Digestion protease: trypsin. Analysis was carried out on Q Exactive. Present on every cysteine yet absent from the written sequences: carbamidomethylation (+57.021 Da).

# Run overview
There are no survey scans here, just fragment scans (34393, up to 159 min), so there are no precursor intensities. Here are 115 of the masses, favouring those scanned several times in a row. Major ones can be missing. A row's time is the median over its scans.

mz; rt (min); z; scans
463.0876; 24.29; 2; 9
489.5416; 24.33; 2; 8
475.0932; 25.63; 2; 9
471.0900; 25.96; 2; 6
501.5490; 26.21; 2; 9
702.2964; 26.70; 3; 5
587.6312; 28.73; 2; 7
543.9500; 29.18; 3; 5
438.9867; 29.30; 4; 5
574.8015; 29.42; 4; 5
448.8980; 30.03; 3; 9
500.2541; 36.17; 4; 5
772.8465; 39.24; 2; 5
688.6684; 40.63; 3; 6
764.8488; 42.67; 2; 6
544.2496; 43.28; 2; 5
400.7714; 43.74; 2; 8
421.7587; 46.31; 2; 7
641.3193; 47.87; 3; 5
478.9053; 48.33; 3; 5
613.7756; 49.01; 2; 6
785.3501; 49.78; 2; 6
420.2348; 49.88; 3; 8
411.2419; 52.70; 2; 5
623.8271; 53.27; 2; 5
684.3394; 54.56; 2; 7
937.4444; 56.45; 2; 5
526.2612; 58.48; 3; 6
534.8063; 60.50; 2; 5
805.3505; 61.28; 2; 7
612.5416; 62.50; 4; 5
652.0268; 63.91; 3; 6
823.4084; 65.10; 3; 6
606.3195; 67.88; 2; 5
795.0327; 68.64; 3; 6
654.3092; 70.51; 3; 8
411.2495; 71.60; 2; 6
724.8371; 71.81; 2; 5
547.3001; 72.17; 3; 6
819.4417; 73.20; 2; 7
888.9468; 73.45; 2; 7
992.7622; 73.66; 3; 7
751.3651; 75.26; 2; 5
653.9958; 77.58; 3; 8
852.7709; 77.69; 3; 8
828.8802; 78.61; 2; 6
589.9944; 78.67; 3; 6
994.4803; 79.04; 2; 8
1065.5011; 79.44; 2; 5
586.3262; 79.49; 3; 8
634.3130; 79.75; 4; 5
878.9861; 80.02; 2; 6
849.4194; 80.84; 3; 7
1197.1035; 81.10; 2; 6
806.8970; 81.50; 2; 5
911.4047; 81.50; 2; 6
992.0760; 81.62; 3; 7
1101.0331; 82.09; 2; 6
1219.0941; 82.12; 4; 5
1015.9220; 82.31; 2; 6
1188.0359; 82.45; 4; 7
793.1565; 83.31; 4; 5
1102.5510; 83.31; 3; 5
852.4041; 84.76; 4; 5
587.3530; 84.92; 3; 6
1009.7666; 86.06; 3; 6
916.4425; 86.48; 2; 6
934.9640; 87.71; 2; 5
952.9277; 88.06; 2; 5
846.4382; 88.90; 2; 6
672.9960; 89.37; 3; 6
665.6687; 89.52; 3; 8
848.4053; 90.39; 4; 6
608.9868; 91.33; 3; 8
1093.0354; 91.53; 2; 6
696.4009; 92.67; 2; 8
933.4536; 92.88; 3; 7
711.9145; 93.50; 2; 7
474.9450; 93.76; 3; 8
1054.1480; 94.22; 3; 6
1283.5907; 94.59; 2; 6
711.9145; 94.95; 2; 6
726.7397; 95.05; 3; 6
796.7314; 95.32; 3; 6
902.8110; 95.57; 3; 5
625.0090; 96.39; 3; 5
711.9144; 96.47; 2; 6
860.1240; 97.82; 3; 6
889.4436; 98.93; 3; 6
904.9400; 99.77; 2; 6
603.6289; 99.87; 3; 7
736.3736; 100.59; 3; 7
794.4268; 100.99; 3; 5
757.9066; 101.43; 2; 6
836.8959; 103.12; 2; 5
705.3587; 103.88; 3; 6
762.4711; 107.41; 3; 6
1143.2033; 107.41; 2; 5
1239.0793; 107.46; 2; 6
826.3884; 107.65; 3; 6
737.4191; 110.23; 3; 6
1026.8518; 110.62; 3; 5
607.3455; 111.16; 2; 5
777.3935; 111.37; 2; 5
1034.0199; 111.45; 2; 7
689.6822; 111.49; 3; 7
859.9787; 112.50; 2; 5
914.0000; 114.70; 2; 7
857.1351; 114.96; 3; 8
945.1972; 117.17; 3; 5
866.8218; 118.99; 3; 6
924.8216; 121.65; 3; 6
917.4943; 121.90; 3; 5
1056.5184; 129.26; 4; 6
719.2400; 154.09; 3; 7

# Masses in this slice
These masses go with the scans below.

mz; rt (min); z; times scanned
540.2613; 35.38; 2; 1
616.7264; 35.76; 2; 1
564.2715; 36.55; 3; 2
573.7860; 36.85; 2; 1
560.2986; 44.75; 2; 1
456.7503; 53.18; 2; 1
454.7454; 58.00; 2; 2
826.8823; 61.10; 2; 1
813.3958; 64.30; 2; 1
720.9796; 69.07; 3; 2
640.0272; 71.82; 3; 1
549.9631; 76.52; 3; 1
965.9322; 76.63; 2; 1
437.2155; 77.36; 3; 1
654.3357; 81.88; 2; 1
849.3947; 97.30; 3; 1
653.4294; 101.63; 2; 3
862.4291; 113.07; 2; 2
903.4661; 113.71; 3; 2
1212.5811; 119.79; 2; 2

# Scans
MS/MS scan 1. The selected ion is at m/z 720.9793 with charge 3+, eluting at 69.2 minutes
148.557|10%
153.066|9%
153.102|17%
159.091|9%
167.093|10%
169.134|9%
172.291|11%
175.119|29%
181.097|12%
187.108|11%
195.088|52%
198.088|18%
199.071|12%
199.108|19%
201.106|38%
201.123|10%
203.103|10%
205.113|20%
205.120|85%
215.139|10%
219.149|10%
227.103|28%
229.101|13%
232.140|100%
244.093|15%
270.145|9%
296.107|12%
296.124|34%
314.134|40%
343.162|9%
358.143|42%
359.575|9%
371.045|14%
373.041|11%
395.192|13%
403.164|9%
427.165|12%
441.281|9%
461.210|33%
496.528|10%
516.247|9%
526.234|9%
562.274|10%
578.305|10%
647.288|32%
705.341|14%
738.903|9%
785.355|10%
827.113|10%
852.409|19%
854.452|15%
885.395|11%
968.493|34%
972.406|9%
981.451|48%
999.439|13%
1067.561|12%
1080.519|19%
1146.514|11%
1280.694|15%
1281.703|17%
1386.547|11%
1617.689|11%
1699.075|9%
Annotated peaks: 175.119 is y1 +R, 232.140 is y2 +G, 461.210 is y4 +ND, 647.288 is y5 +W, 885.395 is y7 +TH, 999.439 is y8 +N, 1146.514 is y9 +F, 1617.689 is y13, 229.101 is b2 +MP, 358.143 is b3 +E, 427.165 is b4-H2O, 526.234 is b5-H2O, 201.106 is a2, 296.124 is internal-PES-H2O, 314.134 is internal-PES, 159.091 is imm(W)
Best match: MPESVPMENFNTHWNDGR [99%]

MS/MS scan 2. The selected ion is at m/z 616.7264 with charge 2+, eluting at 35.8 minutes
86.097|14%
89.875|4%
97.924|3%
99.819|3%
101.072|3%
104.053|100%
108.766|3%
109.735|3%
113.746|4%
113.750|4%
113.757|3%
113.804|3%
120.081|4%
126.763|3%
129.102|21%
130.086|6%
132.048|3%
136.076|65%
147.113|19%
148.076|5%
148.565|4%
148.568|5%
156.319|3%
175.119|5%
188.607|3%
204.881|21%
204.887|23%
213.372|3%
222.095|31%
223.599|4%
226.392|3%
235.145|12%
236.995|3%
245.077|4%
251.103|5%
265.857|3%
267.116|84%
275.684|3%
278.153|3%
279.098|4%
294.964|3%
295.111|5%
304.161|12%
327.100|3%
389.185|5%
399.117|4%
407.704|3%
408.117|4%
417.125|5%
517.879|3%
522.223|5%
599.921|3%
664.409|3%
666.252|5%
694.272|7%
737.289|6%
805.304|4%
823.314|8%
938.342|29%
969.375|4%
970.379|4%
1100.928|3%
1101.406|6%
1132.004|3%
Annotated peaks: 147.113 is y1 +K, 278.153 is y2 +M, 522.223 is y4 +DE, 694.272 is y6 +GD, 823.314 is y7 +E, 938.342 is y8 +D, 1101.406 is y9 +Y, 295.111 is b2 +MY, 129.102 is y1-H2O, 130.086 is y1-NH3, 389.185 is y3-H2O, 805.304 is y7-H2O, 267.116 is a2, 245.077 is internal-DE, 251.103 is internal-YD-CO, 279.098 is internal-YD, 417.125 is internal-DEGD, 104.053 is imm(M), 136.076 is imm(Y)
Best match: MYDEGDDEMK [99%]

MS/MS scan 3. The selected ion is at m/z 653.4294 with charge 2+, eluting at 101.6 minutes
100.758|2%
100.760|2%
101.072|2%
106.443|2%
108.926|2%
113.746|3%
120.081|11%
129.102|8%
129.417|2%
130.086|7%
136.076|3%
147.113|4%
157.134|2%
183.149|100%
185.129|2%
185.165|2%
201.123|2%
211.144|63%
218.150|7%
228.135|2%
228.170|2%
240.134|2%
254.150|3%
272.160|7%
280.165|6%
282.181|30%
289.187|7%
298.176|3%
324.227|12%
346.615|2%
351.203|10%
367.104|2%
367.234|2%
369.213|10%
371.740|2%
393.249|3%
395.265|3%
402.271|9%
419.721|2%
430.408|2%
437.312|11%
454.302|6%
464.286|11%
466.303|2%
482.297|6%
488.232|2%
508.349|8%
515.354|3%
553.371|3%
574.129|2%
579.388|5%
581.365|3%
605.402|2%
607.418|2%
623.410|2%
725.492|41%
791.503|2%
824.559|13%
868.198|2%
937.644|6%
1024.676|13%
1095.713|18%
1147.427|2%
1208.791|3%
Annotated peaks: 147.113 is y1 +K, 218.150 is y2 +A, 289.187 is y3 +A, 402.271 is y4 +L, 515.354 is y5 +I, 725.492 is y7 +PL, 824.559 is y8 +V, 937.644 is y9 +L, 1024.676 is y10 +S, 1095.713 is y11 +A, 1208.791 is y12 +L, 211.144 is b2 +PL, 282.181 is b3 +A, 369.213 is b4 +S, 482.297 is b5 +L, 581.365 is b6 +V, 791.503 is b8 +PL, 129.102 is y1-H2O, 130.086 is y1-NH3, 201.123 is y2-NH3, 272.160 is y3-NH3, 351.203 is b4-H2O, 464.286 is b5-H2O, 183.149 is a2, 454.302 is a5, 553.371 is a6, 157.134 is internal-LA-CO, 185.129 is internal-LA, 324.227 is internal-PLI, 437.312 is internal-PLIL, 508.349 is internal-PLILA, 579.388 is internal-PLILAA
Best match: PLASLVPLILAAK [99%]

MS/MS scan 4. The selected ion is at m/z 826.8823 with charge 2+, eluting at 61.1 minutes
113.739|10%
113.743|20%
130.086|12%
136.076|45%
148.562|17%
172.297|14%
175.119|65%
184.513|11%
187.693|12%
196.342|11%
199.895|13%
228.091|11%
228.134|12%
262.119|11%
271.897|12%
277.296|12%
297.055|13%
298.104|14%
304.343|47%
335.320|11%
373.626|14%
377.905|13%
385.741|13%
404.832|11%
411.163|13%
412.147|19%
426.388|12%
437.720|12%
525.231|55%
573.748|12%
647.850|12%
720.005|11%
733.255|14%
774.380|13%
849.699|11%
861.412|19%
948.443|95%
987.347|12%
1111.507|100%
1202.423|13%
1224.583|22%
Annotated peaks: 175.119 is y1 +R, 774.380 is y6, 861.412 is y7 +S, 948.443 is y8 +S, 1111.507 is y9 +Y, 1224.583 is y10 +L, 298.104 is b3-NH3, 411.163 is b4-H2O, 412.147 is b4-NH3, 525.231 is b5-NH3, 228.134 is internal-NL, 136.076 is imm(Y)
Best match: QGENLYSSTSFTYR [90%]

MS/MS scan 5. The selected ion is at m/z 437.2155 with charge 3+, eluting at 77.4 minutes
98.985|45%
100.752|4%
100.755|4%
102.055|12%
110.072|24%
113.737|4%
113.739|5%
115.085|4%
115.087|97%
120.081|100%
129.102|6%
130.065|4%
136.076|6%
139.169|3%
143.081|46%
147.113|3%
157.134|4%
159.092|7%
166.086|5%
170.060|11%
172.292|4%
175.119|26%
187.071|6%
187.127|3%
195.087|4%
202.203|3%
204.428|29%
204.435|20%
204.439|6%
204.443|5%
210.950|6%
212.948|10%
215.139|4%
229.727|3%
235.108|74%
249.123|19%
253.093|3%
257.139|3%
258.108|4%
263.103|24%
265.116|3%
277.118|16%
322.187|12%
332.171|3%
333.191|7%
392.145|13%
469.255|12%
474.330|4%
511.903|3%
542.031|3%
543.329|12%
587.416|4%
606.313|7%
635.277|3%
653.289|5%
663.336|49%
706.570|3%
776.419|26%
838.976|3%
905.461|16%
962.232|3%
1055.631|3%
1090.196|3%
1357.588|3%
Annotated peaks: 175.119 is y1 +R, 322.187 is y2 +F, 469.255 is y3 +F, 606.313 is y4 +H, 663.336 is y5 +G, 332.171 is y5(2+), 776.419 is y6 +I, 905.461 is y7 +E, 143.081 is b2 +AA, 258.108 is b3 +D, 115.087 is a2, 187.071 is internal-AD, 195.087 is internal-GH, 235.108 is internal-DF-CO, 249.123 is internal-FE-CO, 263.103 is internal-DF, 277.118 is internal-FE, 392.145 is internal-DFE, 102.055 is imm(E), 110.072 is imm(H), 120.081 is imm(F)
Best match: AADFEIGHFFR [99%]

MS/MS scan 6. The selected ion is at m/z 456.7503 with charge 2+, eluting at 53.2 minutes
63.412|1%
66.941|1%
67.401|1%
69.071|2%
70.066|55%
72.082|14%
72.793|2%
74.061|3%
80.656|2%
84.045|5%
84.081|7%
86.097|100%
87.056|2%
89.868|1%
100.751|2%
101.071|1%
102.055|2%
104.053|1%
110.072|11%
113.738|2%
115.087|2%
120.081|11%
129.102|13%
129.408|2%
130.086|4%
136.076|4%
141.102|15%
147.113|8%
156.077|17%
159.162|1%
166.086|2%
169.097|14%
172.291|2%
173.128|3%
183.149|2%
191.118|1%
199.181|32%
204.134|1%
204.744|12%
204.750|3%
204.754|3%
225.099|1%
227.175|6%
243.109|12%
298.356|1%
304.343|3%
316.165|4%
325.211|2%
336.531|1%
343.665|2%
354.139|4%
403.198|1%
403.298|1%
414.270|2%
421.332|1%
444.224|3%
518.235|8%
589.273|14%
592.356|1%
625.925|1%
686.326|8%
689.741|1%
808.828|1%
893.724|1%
Annotated peaks: 156.077 is y1 +H, 243.109 is y2 +S, 518.235 is y4 +FQ, 589.273 is y5 +A, 686.326 is y6 +P, 343.665 is y6(2+), 227.175 is b2 +IL, 225.099 is y2-H2O, 354.139 is y3-NH3, 199.181 is a2, 141.102 is internal-PA-CO, 169.097 is internal-PA, 316.165 is internal-PAF, 444.224 is internal-PAFQ, 70.066 is imm(P), 84.045 is imm(Q-NH3), 86.097 is imm(L/I), 101.071 is imm(Q), 110.072 is imm(H), 120.081 is imm(F)
Best match: ILPAFQSH [98%]

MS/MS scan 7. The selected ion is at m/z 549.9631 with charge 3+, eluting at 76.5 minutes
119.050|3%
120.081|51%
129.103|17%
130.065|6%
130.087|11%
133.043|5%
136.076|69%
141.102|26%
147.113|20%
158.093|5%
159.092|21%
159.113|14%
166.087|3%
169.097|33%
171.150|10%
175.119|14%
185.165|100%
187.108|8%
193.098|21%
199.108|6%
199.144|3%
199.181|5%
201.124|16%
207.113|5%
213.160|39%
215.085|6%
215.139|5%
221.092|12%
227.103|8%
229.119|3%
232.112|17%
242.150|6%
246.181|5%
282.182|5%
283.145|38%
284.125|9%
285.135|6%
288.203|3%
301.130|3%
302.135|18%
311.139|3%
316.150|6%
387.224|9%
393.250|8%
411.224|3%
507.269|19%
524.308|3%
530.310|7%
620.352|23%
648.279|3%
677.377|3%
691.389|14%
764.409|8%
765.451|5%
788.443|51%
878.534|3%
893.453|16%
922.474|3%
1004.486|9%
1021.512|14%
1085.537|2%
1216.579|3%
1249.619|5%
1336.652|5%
Annotated peaks: 147.113 is y1 +K, 246.181 is y2 +V, 393.250 is y3 +F, 530.310 is y4 +H, 677.377 is y5 +F, 764.409 is y6 +S, 893.453 is y7 +E, 1021.512 is y8 +Q, 1249.619 is y10 +DI, 1336.652 is y11 +S, 213.160 is b2 +IV, 129.103 is y1-H2O, 130.087 is y1-NH3, 1004.486 is y8-NH3, 185.165 is a2, 284.125 is internal-VSD-H2O, 302.135 is internal-VSD, 316.150 is internal-SDI, 120.081 is imm(F)
Best match: IVVSDIQESFHFVK [99%]
Probable co-eluting peptide: YFPALGFGAR, 2+, precursor 549.79. Ions: 175.119 is y1, 311.139 is b2, 507.269 is y5, 620.352 is y6, 691.389 is y7, 788.443 is y8

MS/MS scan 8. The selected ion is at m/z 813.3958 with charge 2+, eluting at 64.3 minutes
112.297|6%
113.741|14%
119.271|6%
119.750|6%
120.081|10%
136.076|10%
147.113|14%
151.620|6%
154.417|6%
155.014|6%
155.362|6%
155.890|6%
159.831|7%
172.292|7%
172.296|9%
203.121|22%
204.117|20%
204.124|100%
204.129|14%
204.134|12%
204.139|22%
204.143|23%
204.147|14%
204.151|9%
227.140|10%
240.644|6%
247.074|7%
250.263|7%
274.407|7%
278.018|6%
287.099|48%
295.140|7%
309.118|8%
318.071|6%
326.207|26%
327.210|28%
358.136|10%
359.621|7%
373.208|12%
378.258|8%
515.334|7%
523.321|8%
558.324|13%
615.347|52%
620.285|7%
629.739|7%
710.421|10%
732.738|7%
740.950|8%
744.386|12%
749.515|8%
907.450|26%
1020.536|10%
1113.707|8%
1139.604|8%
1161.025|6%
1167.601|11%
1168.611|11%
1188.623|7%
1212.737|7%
Annotated peaks: 147.113 is y1 +K, 558.324 is y6, 615.347 is y7 +G, 744.386 is y8 +E, 907.450 is y9 +Y, 1020.536 is y10 +L, 1167.601 is y11 +F, 287.099 is b3 +N[Deamidated]GN, 358.136 is b4 +A, 120.081 is imm(F), 136.076 is imm(Y), 1168.611 is y11 iso1
Best match: N[Deamidated]GNATFLYEGPGTGVK [70%]; or NGN[Deamidated]ATFLYEGPGTGVK [20%]

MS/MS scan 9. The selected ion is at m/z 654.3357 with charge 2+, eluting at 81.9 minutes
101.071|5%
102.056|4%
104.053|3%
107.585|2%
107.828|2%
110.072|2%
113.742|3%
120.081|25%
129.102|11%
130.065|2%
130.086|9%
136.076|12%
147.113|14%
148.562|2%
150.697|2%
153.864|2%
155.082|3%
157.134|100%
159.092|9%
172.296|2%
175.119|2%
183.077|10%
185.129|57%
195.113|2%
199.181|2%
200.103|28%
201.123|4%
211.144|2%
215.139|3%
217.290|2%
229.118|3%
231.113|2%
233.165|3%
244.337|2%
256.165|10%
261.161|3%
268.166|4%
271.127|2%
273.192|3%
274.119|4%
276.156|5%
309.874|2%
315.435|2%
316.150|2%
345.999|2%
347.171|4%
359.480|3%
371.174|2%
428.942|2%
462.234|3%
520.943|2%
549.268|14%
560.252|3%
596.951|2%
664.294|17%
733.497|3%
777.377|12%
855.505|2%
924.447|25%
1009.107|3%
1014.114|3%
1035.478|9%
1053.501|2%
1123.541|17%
Annotated peaks: 147.113 is y1 +K, 276.156 is y2 +E, 462.234 is y3 +W, 549.268 is y4 +S, 664.294 is y5 +D, 777.377 is y6 +I, 924.447 is y7 +F, 1123.541 is y9 +AQ, 185.129 is b2 +AI, 256.165 is b3 +A, 129.102 is y1-H2O, 130.086 is y1-NH3, 1035.478 is y8-NH3, 157.134 is a2, 200.103 is internal-AQ, 201.123 is internal-ID-CO, 229.118 is internal-ID, 233.165 is internal-FI-CO, 261.161 is internal-FI, 274.119 is internal-SW, 316.150 is internal-IDS, 347.171 is internal-AQF, 101.071 is imm(Q), 102.056 is imm(E), 120.081 is imm(F), 159.092 is imm(W)
Best match: AIAQFIDSWEK [99%]

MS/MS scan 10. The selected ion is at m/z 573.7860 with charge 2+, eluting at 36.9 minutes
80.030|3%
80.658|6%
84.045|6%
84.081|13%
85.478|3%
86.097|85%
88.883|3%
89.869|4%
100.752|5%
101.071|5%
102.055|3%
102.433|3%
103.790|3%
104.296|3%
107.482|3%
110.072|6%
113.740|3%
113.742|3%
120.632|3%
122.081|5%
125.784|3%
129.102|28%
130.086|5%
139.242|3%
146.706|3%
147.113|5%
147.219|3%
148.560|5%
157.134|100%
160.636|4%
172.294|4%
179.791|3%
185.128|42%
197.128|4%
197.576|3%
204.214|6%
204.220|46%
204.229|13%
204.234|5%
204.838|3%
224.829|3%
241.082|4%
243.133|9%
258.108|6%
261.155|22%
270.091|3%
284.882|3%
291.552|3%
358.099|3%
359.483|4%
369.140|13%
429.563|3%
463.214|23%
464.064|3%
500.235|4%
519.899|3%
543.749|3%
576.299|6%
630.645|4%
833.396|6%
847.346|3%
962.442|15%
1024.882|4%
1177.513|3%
Annotated peaks: 147.113 is y1 +K, 261.155 is y2 +N, 463.214 is y4 +SD, 576.299 is y5 +L, 833.396 is y7 +EQ, 962.442 is y8 +E, 185.128 is b2 +AL, 129.102 is y1-H2O, 130.086 is y1-NH3, 157.134 is a2, 243.133 is internal-LE, 258.108 is internal-EQ, 500.235 is internal-LEEQ, 84.045 is imm(E-H2O), 84.081 is imm(K-NH3), 86.097 is imm(L/I), 101.071 is imm(Q), 102.055 is imm(E)
Best match: ALEEQLSDNK [99%]

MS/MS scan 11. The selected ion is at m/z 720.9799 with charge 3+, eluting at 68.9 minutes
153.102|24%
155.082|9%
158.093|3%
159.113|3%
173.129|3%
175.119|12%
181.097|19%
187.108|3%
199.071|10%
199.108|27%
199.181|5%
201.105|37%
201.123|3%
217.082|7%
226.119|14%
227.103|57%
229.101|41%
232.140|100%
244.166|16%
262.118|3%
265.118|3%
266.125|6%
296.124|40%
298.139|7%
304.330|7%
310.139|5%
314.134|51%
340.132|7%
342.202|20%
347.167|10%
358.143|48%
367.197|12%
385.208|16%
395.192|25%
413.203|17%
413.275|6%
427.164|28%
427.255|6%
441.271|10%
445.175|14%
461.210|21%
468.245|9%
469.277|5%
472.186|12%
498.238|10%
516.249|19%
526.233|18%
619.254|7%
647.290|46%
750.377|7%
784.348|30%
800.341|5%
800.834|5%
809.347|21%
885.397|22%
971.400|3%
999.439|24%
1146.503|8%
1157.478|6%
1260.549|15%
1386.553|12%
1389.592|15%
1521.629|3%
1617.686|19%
Same precursor as scan 1 and at about the same time. Shared peaks include scan 1's y1, y2, y4, y5, y7, y8, y9 and y13.
Annotated peaks: 175.119 is y1 +R, 232.140 is y2 +G, 347.167 is y3 +D, 461.210 is y4 +N, 647.290 is y5 +W, 784.348 is y6 +H, 885.397 is y7 +T, 999.439 is y8 +N, 1146.503 is y9 +F, 1260.549 is y10 +N, 1389.592 is y11 +E, 1617.686 is y13 +PM, 809.347 is y13(2+), 229.101 is b2 +MP, 358.143 is b3 +E, 445.175 is b4 +S, 158.093 is y1-NH3, 800.341 is y13-H2O(2+), 800.834 is y13-NH3(2+), 340.132 is b3-H2O, 427.164 is b4-H2O, 526.233 is b5-H2O, 201.105 is a2, 159.113 is internal-SV-CO, 187.108 is internal-SV, 199.071 is internal-ES-H2O, 199.108 is internal-PE-CO, 217.082 is internal-ES, 227.103 is internal-PE, 262.118 is internal-NF, 296.124 is internal-PES-H2O, 314.134 is internal-PES, 413.203 is internal-PESV, 472.186 is internal-PMEN, 619.254 is internal-PMENF
Best match: MPESVPMENFNTHWNDGR [99%]

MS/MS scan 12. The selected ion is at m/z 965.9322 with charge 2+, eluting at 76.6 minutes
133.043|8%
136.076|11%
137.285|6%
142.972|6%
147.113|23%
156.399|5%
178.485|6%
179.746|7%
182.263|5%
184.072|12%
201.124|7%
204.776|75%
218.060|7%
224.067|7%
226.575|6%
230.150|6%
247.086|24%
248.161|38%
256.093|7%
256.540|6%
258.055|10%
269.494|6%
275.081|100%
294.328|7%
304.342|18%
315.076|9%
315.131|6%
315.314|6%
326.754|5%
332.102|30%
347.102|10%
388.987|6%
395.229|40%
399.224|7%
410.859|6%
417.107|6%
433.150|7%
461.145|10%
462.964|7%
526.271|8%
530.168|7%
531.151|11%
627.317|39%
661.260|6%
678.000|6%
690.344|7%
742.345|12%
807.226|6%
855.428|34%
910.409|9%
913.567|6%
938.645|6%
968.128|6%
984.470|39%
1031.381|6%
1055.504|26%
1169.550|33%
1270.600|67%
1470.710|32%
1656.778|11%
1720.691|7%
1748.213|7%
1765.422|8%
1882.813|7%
Annotated peaks: 147.113 is y1 +K, 248.161 is y2 +T, 395.229 is y3 +F, 526.271 is y4 +M, 627.317 is y5 +T, 742.345 is y6 +D, 855.428 is y7 +L, 984.470 is y8 +E, 1055.504 is y9 +A, 1169.550 is y10 +N, 1270.600 is y11 +T, 1470.710 is y13 +SL, 1656.778 is y15 +GE, 275.081 is b2 +NC, 332.102 is b3 +G, 461.145 is b4 +E, 661.260 is b6 +SL, 230.150 is y2-H2O, 258.055 is b2-NH3, 315.076 is b3-NH3, 530.168 is b5-H2O, 531.151 is b5-NH3, 247.086 is a2, 433.150 is a4, 201.124 is internal-SL, 218.060 is internal-CG, 315.131 is internal-NAE, 347.102 is internal-CGE, 133.043 is imm(C(cam))
Best match: NCGESLTNAELDTMFTK [99%]

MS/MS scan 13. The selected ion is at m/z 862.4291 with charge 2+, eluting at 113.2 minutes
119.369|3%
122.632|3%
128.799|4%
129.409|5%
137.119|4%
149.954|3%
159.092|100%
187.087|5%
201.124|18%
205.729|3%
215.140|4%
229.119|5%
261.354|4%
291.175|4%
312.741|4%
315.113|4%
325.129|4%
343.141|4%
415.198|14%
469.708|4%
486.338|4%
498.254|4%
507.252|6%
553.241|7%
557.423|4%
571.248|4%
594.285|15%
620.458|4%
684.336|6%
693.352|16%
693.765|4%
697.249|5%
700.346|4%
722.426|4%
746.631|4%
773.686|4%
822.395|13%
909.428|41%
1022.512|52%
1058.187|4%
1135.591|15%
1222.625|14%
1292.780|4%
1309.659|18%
Annotated peaks: 507.252 is y5, 594.285 is y6 +S, 693.352 is y7 +V, 822.395 is y8 +E, 909.428 is y9 +S, 1022.512 is y10 +L, 1135.591 is y11 +I, 1222.625 is y12 +S, 1309.659 is y13 +S, 229.119 is b2 +DL, 415.198 is b3 +W, 571.248 is b5-H2O, 684.336 is b6-H2O, 201.124 is a2, 159.092 is imm(W)
Best match: DLWSSILSEVSSSASR [99%]

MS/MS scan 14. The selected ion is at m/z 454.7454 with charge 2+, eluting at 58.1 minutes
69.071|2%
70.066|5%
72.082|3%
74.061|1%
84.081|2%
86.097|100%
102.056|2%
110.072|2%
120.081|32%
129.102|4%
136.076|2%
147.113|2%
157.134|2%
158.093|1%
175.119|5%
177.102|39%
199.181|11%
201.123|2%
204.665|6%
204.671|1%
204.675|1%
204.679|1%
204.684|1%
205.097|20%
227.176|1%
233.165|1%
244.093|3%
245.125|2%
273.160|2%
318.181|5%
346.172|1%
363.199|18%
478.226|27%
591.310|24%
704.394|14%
Annotated peaks: 175.119 is y1 +R, 363.199 is y3 +TS, 478.226 is y4 +D, 591.310 is y5 +I, 704.394 is y6 +L, 205.097 is b2 +GF, 318.181 is b3 +L, 158.093 is y1-NH3, 245.125 is y2-NH3, 346.172 is y3-NH3, 177.102 is a2, 199.181 is internal-LI-CO, 227.176 is internal-LI, 74.061 is imm(T), 86.097 is imm(L/I), 120.081 is imm(F)
Best match: GFLIDTSR [99%]

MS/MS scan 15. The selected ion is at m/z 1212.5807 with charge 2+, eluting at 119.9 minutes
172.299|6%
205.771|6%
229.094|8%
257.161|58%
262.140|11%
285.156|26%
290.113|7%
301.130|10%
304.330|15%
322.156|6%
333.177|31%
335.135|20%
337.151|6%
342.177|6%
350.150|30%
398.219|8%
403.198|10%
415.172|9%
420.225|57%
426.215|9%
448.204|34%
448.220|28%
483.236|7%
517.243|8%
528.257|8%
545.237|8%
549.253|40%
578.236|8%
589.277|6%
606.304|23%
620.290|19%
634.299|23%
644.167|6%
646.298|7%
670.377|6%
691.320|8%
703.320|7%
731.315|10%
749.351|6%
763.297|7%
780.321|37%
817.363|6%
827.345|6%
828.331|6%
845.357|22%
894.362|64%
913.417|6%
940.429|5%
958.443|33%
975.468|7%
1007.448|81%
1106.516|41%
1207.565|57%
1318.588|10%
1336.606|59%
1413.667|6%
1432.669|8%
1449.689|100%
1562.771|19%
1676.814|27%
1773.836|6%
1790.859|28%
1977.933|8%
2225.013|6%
Annotated peaks: 262.140 is y2 +DK, 333.177 is y3 +A, 448.204 is y4 +D, 549.253 is y5 +T, 620.290 is y6 +A, 780.321 is y7 +C, 894.362 is y8 +N, 1007.448 is y9 +L, 1106.516 is y10 +V, 1207.565 is y11 +T, 1336.606 is y12 +E, 1449.689 is y13 +L, 1562.771 is y14 +I, 1676.814 is y15 +N, 1790.859 is y16 +N, 285.156 is b4, 448.220 is b5 +Y, 634.299 is b6 +W, 975.468 is b9 +NNI, 763.297 is y7-NH3, 1318.588 is y12-H2O, 1432.669 is y13-NH3, 1773.836 is y16-NH3, 731.315 is b7-NH3, 845.357 is b8-NH3, 958.443 is b9-NH3, 257.161 is a4, 420.225 is a5, 606.304 is a6, 229.094 is internal-NN, 301.130 is internal-WN, 322.156 is internal-YW-CO, 342.177 is internal-NNI, 350.150 is internal-YW, 415.172 is internal-WNN, 528.257 is internal-WNNI, 578.236 is internal-YWNN
Best match: GGGIYWNNILETVLNCATDADK [99%]

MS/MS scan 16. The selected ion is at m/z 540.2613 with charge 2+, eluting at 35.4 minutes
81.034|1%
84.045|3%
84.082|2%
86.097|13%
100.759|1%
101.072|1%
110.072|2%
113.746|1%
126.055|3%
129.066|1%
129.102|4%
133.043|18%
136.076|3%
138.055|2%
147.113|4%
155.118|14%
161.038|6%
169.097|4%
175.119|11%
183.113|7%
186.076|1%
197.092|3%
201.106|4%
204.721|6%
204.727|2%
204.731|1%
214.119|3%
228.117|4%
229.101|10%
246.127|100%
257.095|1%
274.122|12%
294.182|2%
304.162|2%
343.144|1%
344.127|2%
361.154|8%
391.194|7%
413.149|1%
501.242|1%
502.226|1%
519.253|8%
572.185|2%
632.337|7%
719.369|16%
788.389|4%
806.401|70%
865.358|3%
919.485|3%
Annotated peaks: 175.119 is y1 +R, 304.162 is y2 +E, 391.194 is y3 +S, 519.253 is y4 +Q, 632.337 is y5 +L, 719.369 is y6 +S, 806.401 is y7 +S, 919.485 is y8 +L, 274.122 is b2 +CL, 361.154 is b3 +S, 501.242 is y4-H2O, 502.226 is y4-NH3, 788.389 is y7-H2O, 343.144 is b3-H2O, 133.043 is a1, 246.127 is a2, 84.045 is imm(E-H2O), 86.097 is imm(L/I), 101.072 is imm(Q)
Best match: CLSSLQSER [99%]

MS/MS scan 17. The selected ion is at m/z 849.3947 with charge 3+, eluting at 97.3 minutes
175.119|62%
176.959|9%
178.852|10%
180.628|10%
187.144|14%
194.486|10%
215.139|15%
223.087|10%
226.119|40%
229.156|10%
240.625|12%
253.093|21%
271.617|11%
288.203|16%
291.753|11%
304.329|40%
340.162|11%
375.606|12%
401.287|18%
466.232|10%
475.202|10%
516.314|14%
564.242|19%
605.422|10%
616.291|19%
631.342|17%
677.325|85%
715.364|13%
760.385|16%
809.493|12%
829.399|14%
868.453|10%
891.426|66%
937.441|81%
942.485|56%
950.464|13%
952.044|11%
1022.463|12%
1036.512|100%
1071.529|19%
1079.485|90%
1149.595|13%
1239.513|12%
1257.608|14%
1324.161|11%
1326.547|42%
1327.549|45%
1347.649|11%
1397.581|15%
Annotated peaks: 175.119 is y1 +R, 288.203 is y2 +I, 401.287 is y3 +I, 516.314 is y4 +D, 631.342 is y5 +D, 760.385 is y6 +E, 891.426 is y7 +M, 1022.463 is y8 +M, 1079.485 is y9 +G, 1239.513 is y10 +C, 1326.547 is y11 +S, 1397.581 is y12 +A, 253.093 is b2 +DH, 564.242 is b5 +PDV, 677.325 is b6 +L, 937.441 is b8 +PY, 1036.512 is b9 +V, 1149.595 is b10 +I, 1327.549 is y11 iso1
Best match: DHPDVLPYVIASCGMMEDDIIR [99%]

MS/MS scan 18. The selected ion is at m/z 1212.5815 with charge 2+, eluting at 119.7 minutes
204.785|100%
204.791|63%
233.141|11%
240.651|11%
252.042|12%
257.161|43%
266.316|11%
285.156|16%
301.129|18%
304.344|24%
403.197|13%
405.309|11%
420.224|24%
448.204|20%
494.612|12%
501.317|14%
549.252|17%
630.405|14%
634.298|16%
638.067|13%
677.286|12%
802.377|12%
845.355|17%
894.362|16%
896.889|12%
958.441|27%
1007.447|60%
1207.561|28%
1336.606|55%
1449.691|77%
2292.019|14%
Same precursor as scan 15 and at about the same time. Shared peaks include that scan's b6, y4, y5, y8, y9, y11, y12 and y13.
Annotated peaks: 448.204 is y4, 549.252 is y5 +T, 894.362 is y8 +NCA, 1007.447 is y9 +L, 1207.561 is y11 +TV, 1336.606 is y12 +E, 1449.691 is y13 +L, 285.156 is b4, 634.298 is b6 +YW, 845.355 is b8-NH3, 958.441 is b9-NH3, 257.161 is a4, 301.129 is internal-WN
Best match: GGGIYWNNILETVLNCATDADK [90%]

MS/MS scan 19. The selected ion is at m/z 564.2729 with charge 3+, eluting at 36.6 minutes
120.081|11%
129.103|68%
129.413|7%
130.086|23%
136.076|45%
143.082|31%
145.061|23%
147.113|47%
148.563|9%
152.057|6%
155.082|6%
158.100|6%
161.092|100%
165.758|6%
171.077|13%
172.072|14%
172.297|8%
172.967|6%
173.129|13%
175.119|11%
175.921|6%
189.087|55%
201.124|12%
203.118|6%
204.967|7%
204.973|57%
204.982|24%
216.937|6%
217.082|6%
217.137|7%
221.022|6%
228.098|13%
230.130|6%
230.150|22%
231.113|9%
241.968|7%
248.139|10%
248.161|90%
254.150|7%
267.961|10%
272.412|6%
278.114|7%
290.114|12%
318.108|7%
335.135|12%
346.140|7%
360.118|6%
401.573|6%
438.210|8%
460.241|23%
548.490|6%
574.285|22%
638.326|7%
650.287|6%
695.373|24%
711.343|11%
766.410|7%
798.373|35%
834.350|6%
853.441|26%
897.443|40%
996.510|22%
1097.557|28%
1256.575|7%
Annotated peaks: 147.113 is y1 +K, 248.161 is y2 +T, 460.241 is y4 +PD, 574.285 is y5 +N, 711.343 is y6 +H, 798.373 is y7 +S, 897.443 is y8 +V, 996.510 is y9 +V, 1097.557 is y10 +T, 189.087 is b2 +TS, 129.103 is y1-H2O, 130.086 is y1-NH3, 230.150 is y2-H2O, 171.077 is b2-H2O, 228.098 is b3-H2O, 161.092 is a2, 145.061 is internal-SG, 172.072 is internal-GN, 173.129 is internal-TV-CO, 201.124 is internal-TV, 217.082 is internal-DT, 278.114 is internal-NY, 335.135 is internal-GNY, 438.210 is internal-VSHN, 136.076 is imm(Y)
Best match: TSGNYATVVSHNPDTK [99%]

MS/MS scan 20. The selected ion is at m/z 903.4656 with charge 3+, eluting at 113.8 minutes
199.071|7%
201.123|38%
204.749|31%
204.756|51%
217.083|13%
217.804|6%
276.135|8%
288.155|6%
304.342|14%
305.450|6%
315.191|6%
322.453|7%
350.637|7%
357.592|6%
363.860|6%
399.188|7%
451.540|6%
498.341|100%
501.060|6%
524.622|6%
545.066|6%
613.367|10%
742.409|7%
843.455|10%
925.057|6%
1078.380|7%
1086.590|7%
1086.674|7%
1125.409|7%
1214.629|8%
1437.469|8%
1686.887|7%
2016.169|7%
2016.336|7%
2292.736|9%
Annotated peaks: 498.341 is y4, 613.367 is y5 +D, 742.409 is y6 +E, 843.455 is y7 +T, 1214.629 is y10 +EEL, 201.123 is b2 +SL, 288.155 is b3 +S, 399.188 is b4-H2O, 199.071 is internal-SE-H2O, 217.083 is internal-SE, 276.135 is internal-FQ
Best match: SLSEFQQALNTFKEELTEDPIIR [90%]

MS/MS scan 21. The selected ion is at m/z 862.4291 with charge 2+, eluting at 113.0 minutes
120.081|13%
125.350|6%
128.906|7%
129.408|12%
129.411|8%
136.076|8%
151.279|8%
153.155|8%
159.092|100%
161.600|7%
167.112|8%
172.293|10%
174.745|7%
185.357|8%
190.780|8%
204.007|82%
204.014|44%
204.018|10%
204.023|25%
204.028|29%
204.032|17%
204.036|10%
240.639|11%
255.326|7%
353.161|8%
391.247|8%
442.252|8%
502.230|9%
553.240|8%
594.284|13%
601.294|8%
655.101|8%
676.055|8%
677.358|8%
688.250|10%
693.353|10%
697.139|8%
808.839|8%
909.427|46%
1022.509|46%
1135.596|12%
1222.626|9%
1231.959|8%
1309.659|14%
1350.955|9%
The same precursor as scan 13 and at about the same time. Recurring here: scan 13's y6, y7, y9, y10, y11, y12 and y13.
Annotated peaks: 594.284 is y6, 693.353 is y7 +V, 909.427 is y9 +SE, 1022.509 is y10 +L, 1135.596 is y11 +I, 1222.626 is y12 +S, 1309.659 is y13 +S, 502.230 is b4, 159.092 is imm(W)
Best match: DLWSSILSEVSSSASR [90%]

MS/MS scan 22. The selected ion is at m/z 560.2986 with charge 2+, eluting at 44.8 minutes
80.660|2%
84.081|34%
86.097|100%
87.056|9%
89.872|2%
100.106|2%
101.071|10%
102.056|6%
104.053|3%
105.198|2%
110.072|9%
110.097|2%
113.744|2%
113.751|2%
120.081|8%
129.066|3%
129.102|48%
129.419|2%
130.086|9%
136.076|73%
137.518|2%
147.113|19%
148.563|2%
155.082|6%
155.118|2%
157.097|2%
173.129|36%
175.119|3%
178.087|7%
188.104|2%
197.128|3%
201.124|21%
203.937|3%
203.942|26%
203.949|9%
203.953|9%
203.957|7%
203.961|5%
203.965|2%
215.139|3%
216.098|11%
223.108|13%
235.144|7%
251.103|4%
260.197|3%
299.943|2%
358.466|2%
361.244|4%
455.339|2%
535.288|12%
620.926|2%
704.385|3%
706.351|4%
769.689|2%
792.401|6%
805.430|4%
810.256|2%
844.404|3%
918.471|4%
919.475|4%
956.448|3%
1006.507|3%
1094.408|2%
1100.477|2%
Annotated peaks: 147.113 is y1 +K, 260.197 is y2 +I, 361.244 is y3 +T, 704.385 is y6 +DDI, 805.430 is y7 +T, 919.475 is y8 +N, 1006.507 is y9 +S, 201.124 is b2 +LS, 129.102 is y1-H2O, 130.086 is y1-NH3, 173.129 is a2, 84.081 is imm(K-NH3), 86.097 is imm(L/I), 87.056 is imm(N)
Best match: LSNTDDITIK [99%]

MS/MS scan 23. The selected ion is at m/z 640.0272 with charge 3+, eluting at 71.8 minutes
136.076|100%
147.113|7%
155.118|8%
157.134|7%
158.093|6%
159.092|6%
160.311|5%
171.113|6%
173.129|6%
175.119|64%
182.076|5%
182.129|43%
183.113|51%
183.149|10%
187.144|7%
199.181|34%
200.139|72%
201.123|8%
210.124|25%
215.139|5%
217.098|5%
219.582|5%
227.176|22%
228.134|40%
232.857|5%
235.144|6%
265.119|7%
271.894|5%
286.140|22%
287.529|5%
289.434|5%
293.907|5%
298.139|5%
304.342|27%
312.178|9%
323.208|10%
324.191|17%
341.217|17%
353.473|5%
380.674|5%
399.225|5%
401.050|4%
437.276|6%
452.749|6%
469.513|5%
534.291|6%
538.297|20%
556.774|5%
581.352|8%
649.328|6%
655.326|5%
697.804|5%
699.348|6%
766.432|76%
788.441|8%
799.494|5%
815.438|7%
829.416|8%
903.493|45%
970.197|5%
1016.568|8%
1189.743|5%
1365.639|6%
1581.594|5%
Annotated peaks: 175.119 is y1 +R, 312.178 is y2 +H, 581.352 is y5 +GIV, 766.432 is y7 +GQ, 903.493 is y8 +H, 1016.568 is y9 +L, 228.134 is b2 +QV, 341.217 is b3 +L, 158.093 is y1-NH3, 210.124 is b2-H2O, 323.208 is b3-H2O, 324.191 is b3-NH3, 437.276 is b4-NH3, 200.139 is a2, 171.113 is internal-AV, 199.181 is internal-LL-CO, 227.176 is internal-LL, 286.140 is internal-AVD, 399.225 is internal-LAVD, 136.076 is imm(Y)
Best match: QVLLAVDYLHGQGIVHR [99%]

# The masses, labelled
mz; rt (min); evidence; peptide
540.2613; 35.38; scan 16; CLSSLQSER
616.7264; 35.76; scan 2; MYDEGDDEMK
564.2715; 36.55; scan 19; TSGNYATVVSHNPDTK
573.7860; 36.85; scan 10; ALEEQLSDNK
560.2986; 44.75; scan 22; LSNTDDITIK
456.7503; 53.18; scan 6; ILPAFQSH
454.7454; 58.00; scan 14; GFLIDTSR
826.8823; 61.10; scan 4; QGENLYSSTSFTYR
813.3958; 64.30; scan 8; N[Deamidated]GNATFLYEGPGTGVK (uncertain)
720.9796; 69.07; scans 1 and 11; MPESVPMENFNTHWNDGR
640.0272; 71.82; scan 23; QVLLAVDYLHGQGIVHR
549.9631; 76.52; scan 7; IVVSDIQESFHFVK
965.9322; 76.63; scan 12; NCGESLTNAELDTMFTK
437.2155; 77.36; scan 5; AADFEIGHFFR
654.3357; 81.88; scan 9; AIAQFIDSWEK
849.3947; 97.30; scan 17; DHPDVLPYVIASCGMMEDDIIR
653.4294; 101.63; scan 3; PLASLVPLILAAK
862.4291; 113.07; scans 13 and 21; DLWSSILSEVSSSASR
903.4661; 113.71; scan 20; SLSEFQQALNTFKEELTEDPIIR
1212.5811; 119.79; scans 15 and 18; GGGIYWNNILETVLNCATDADK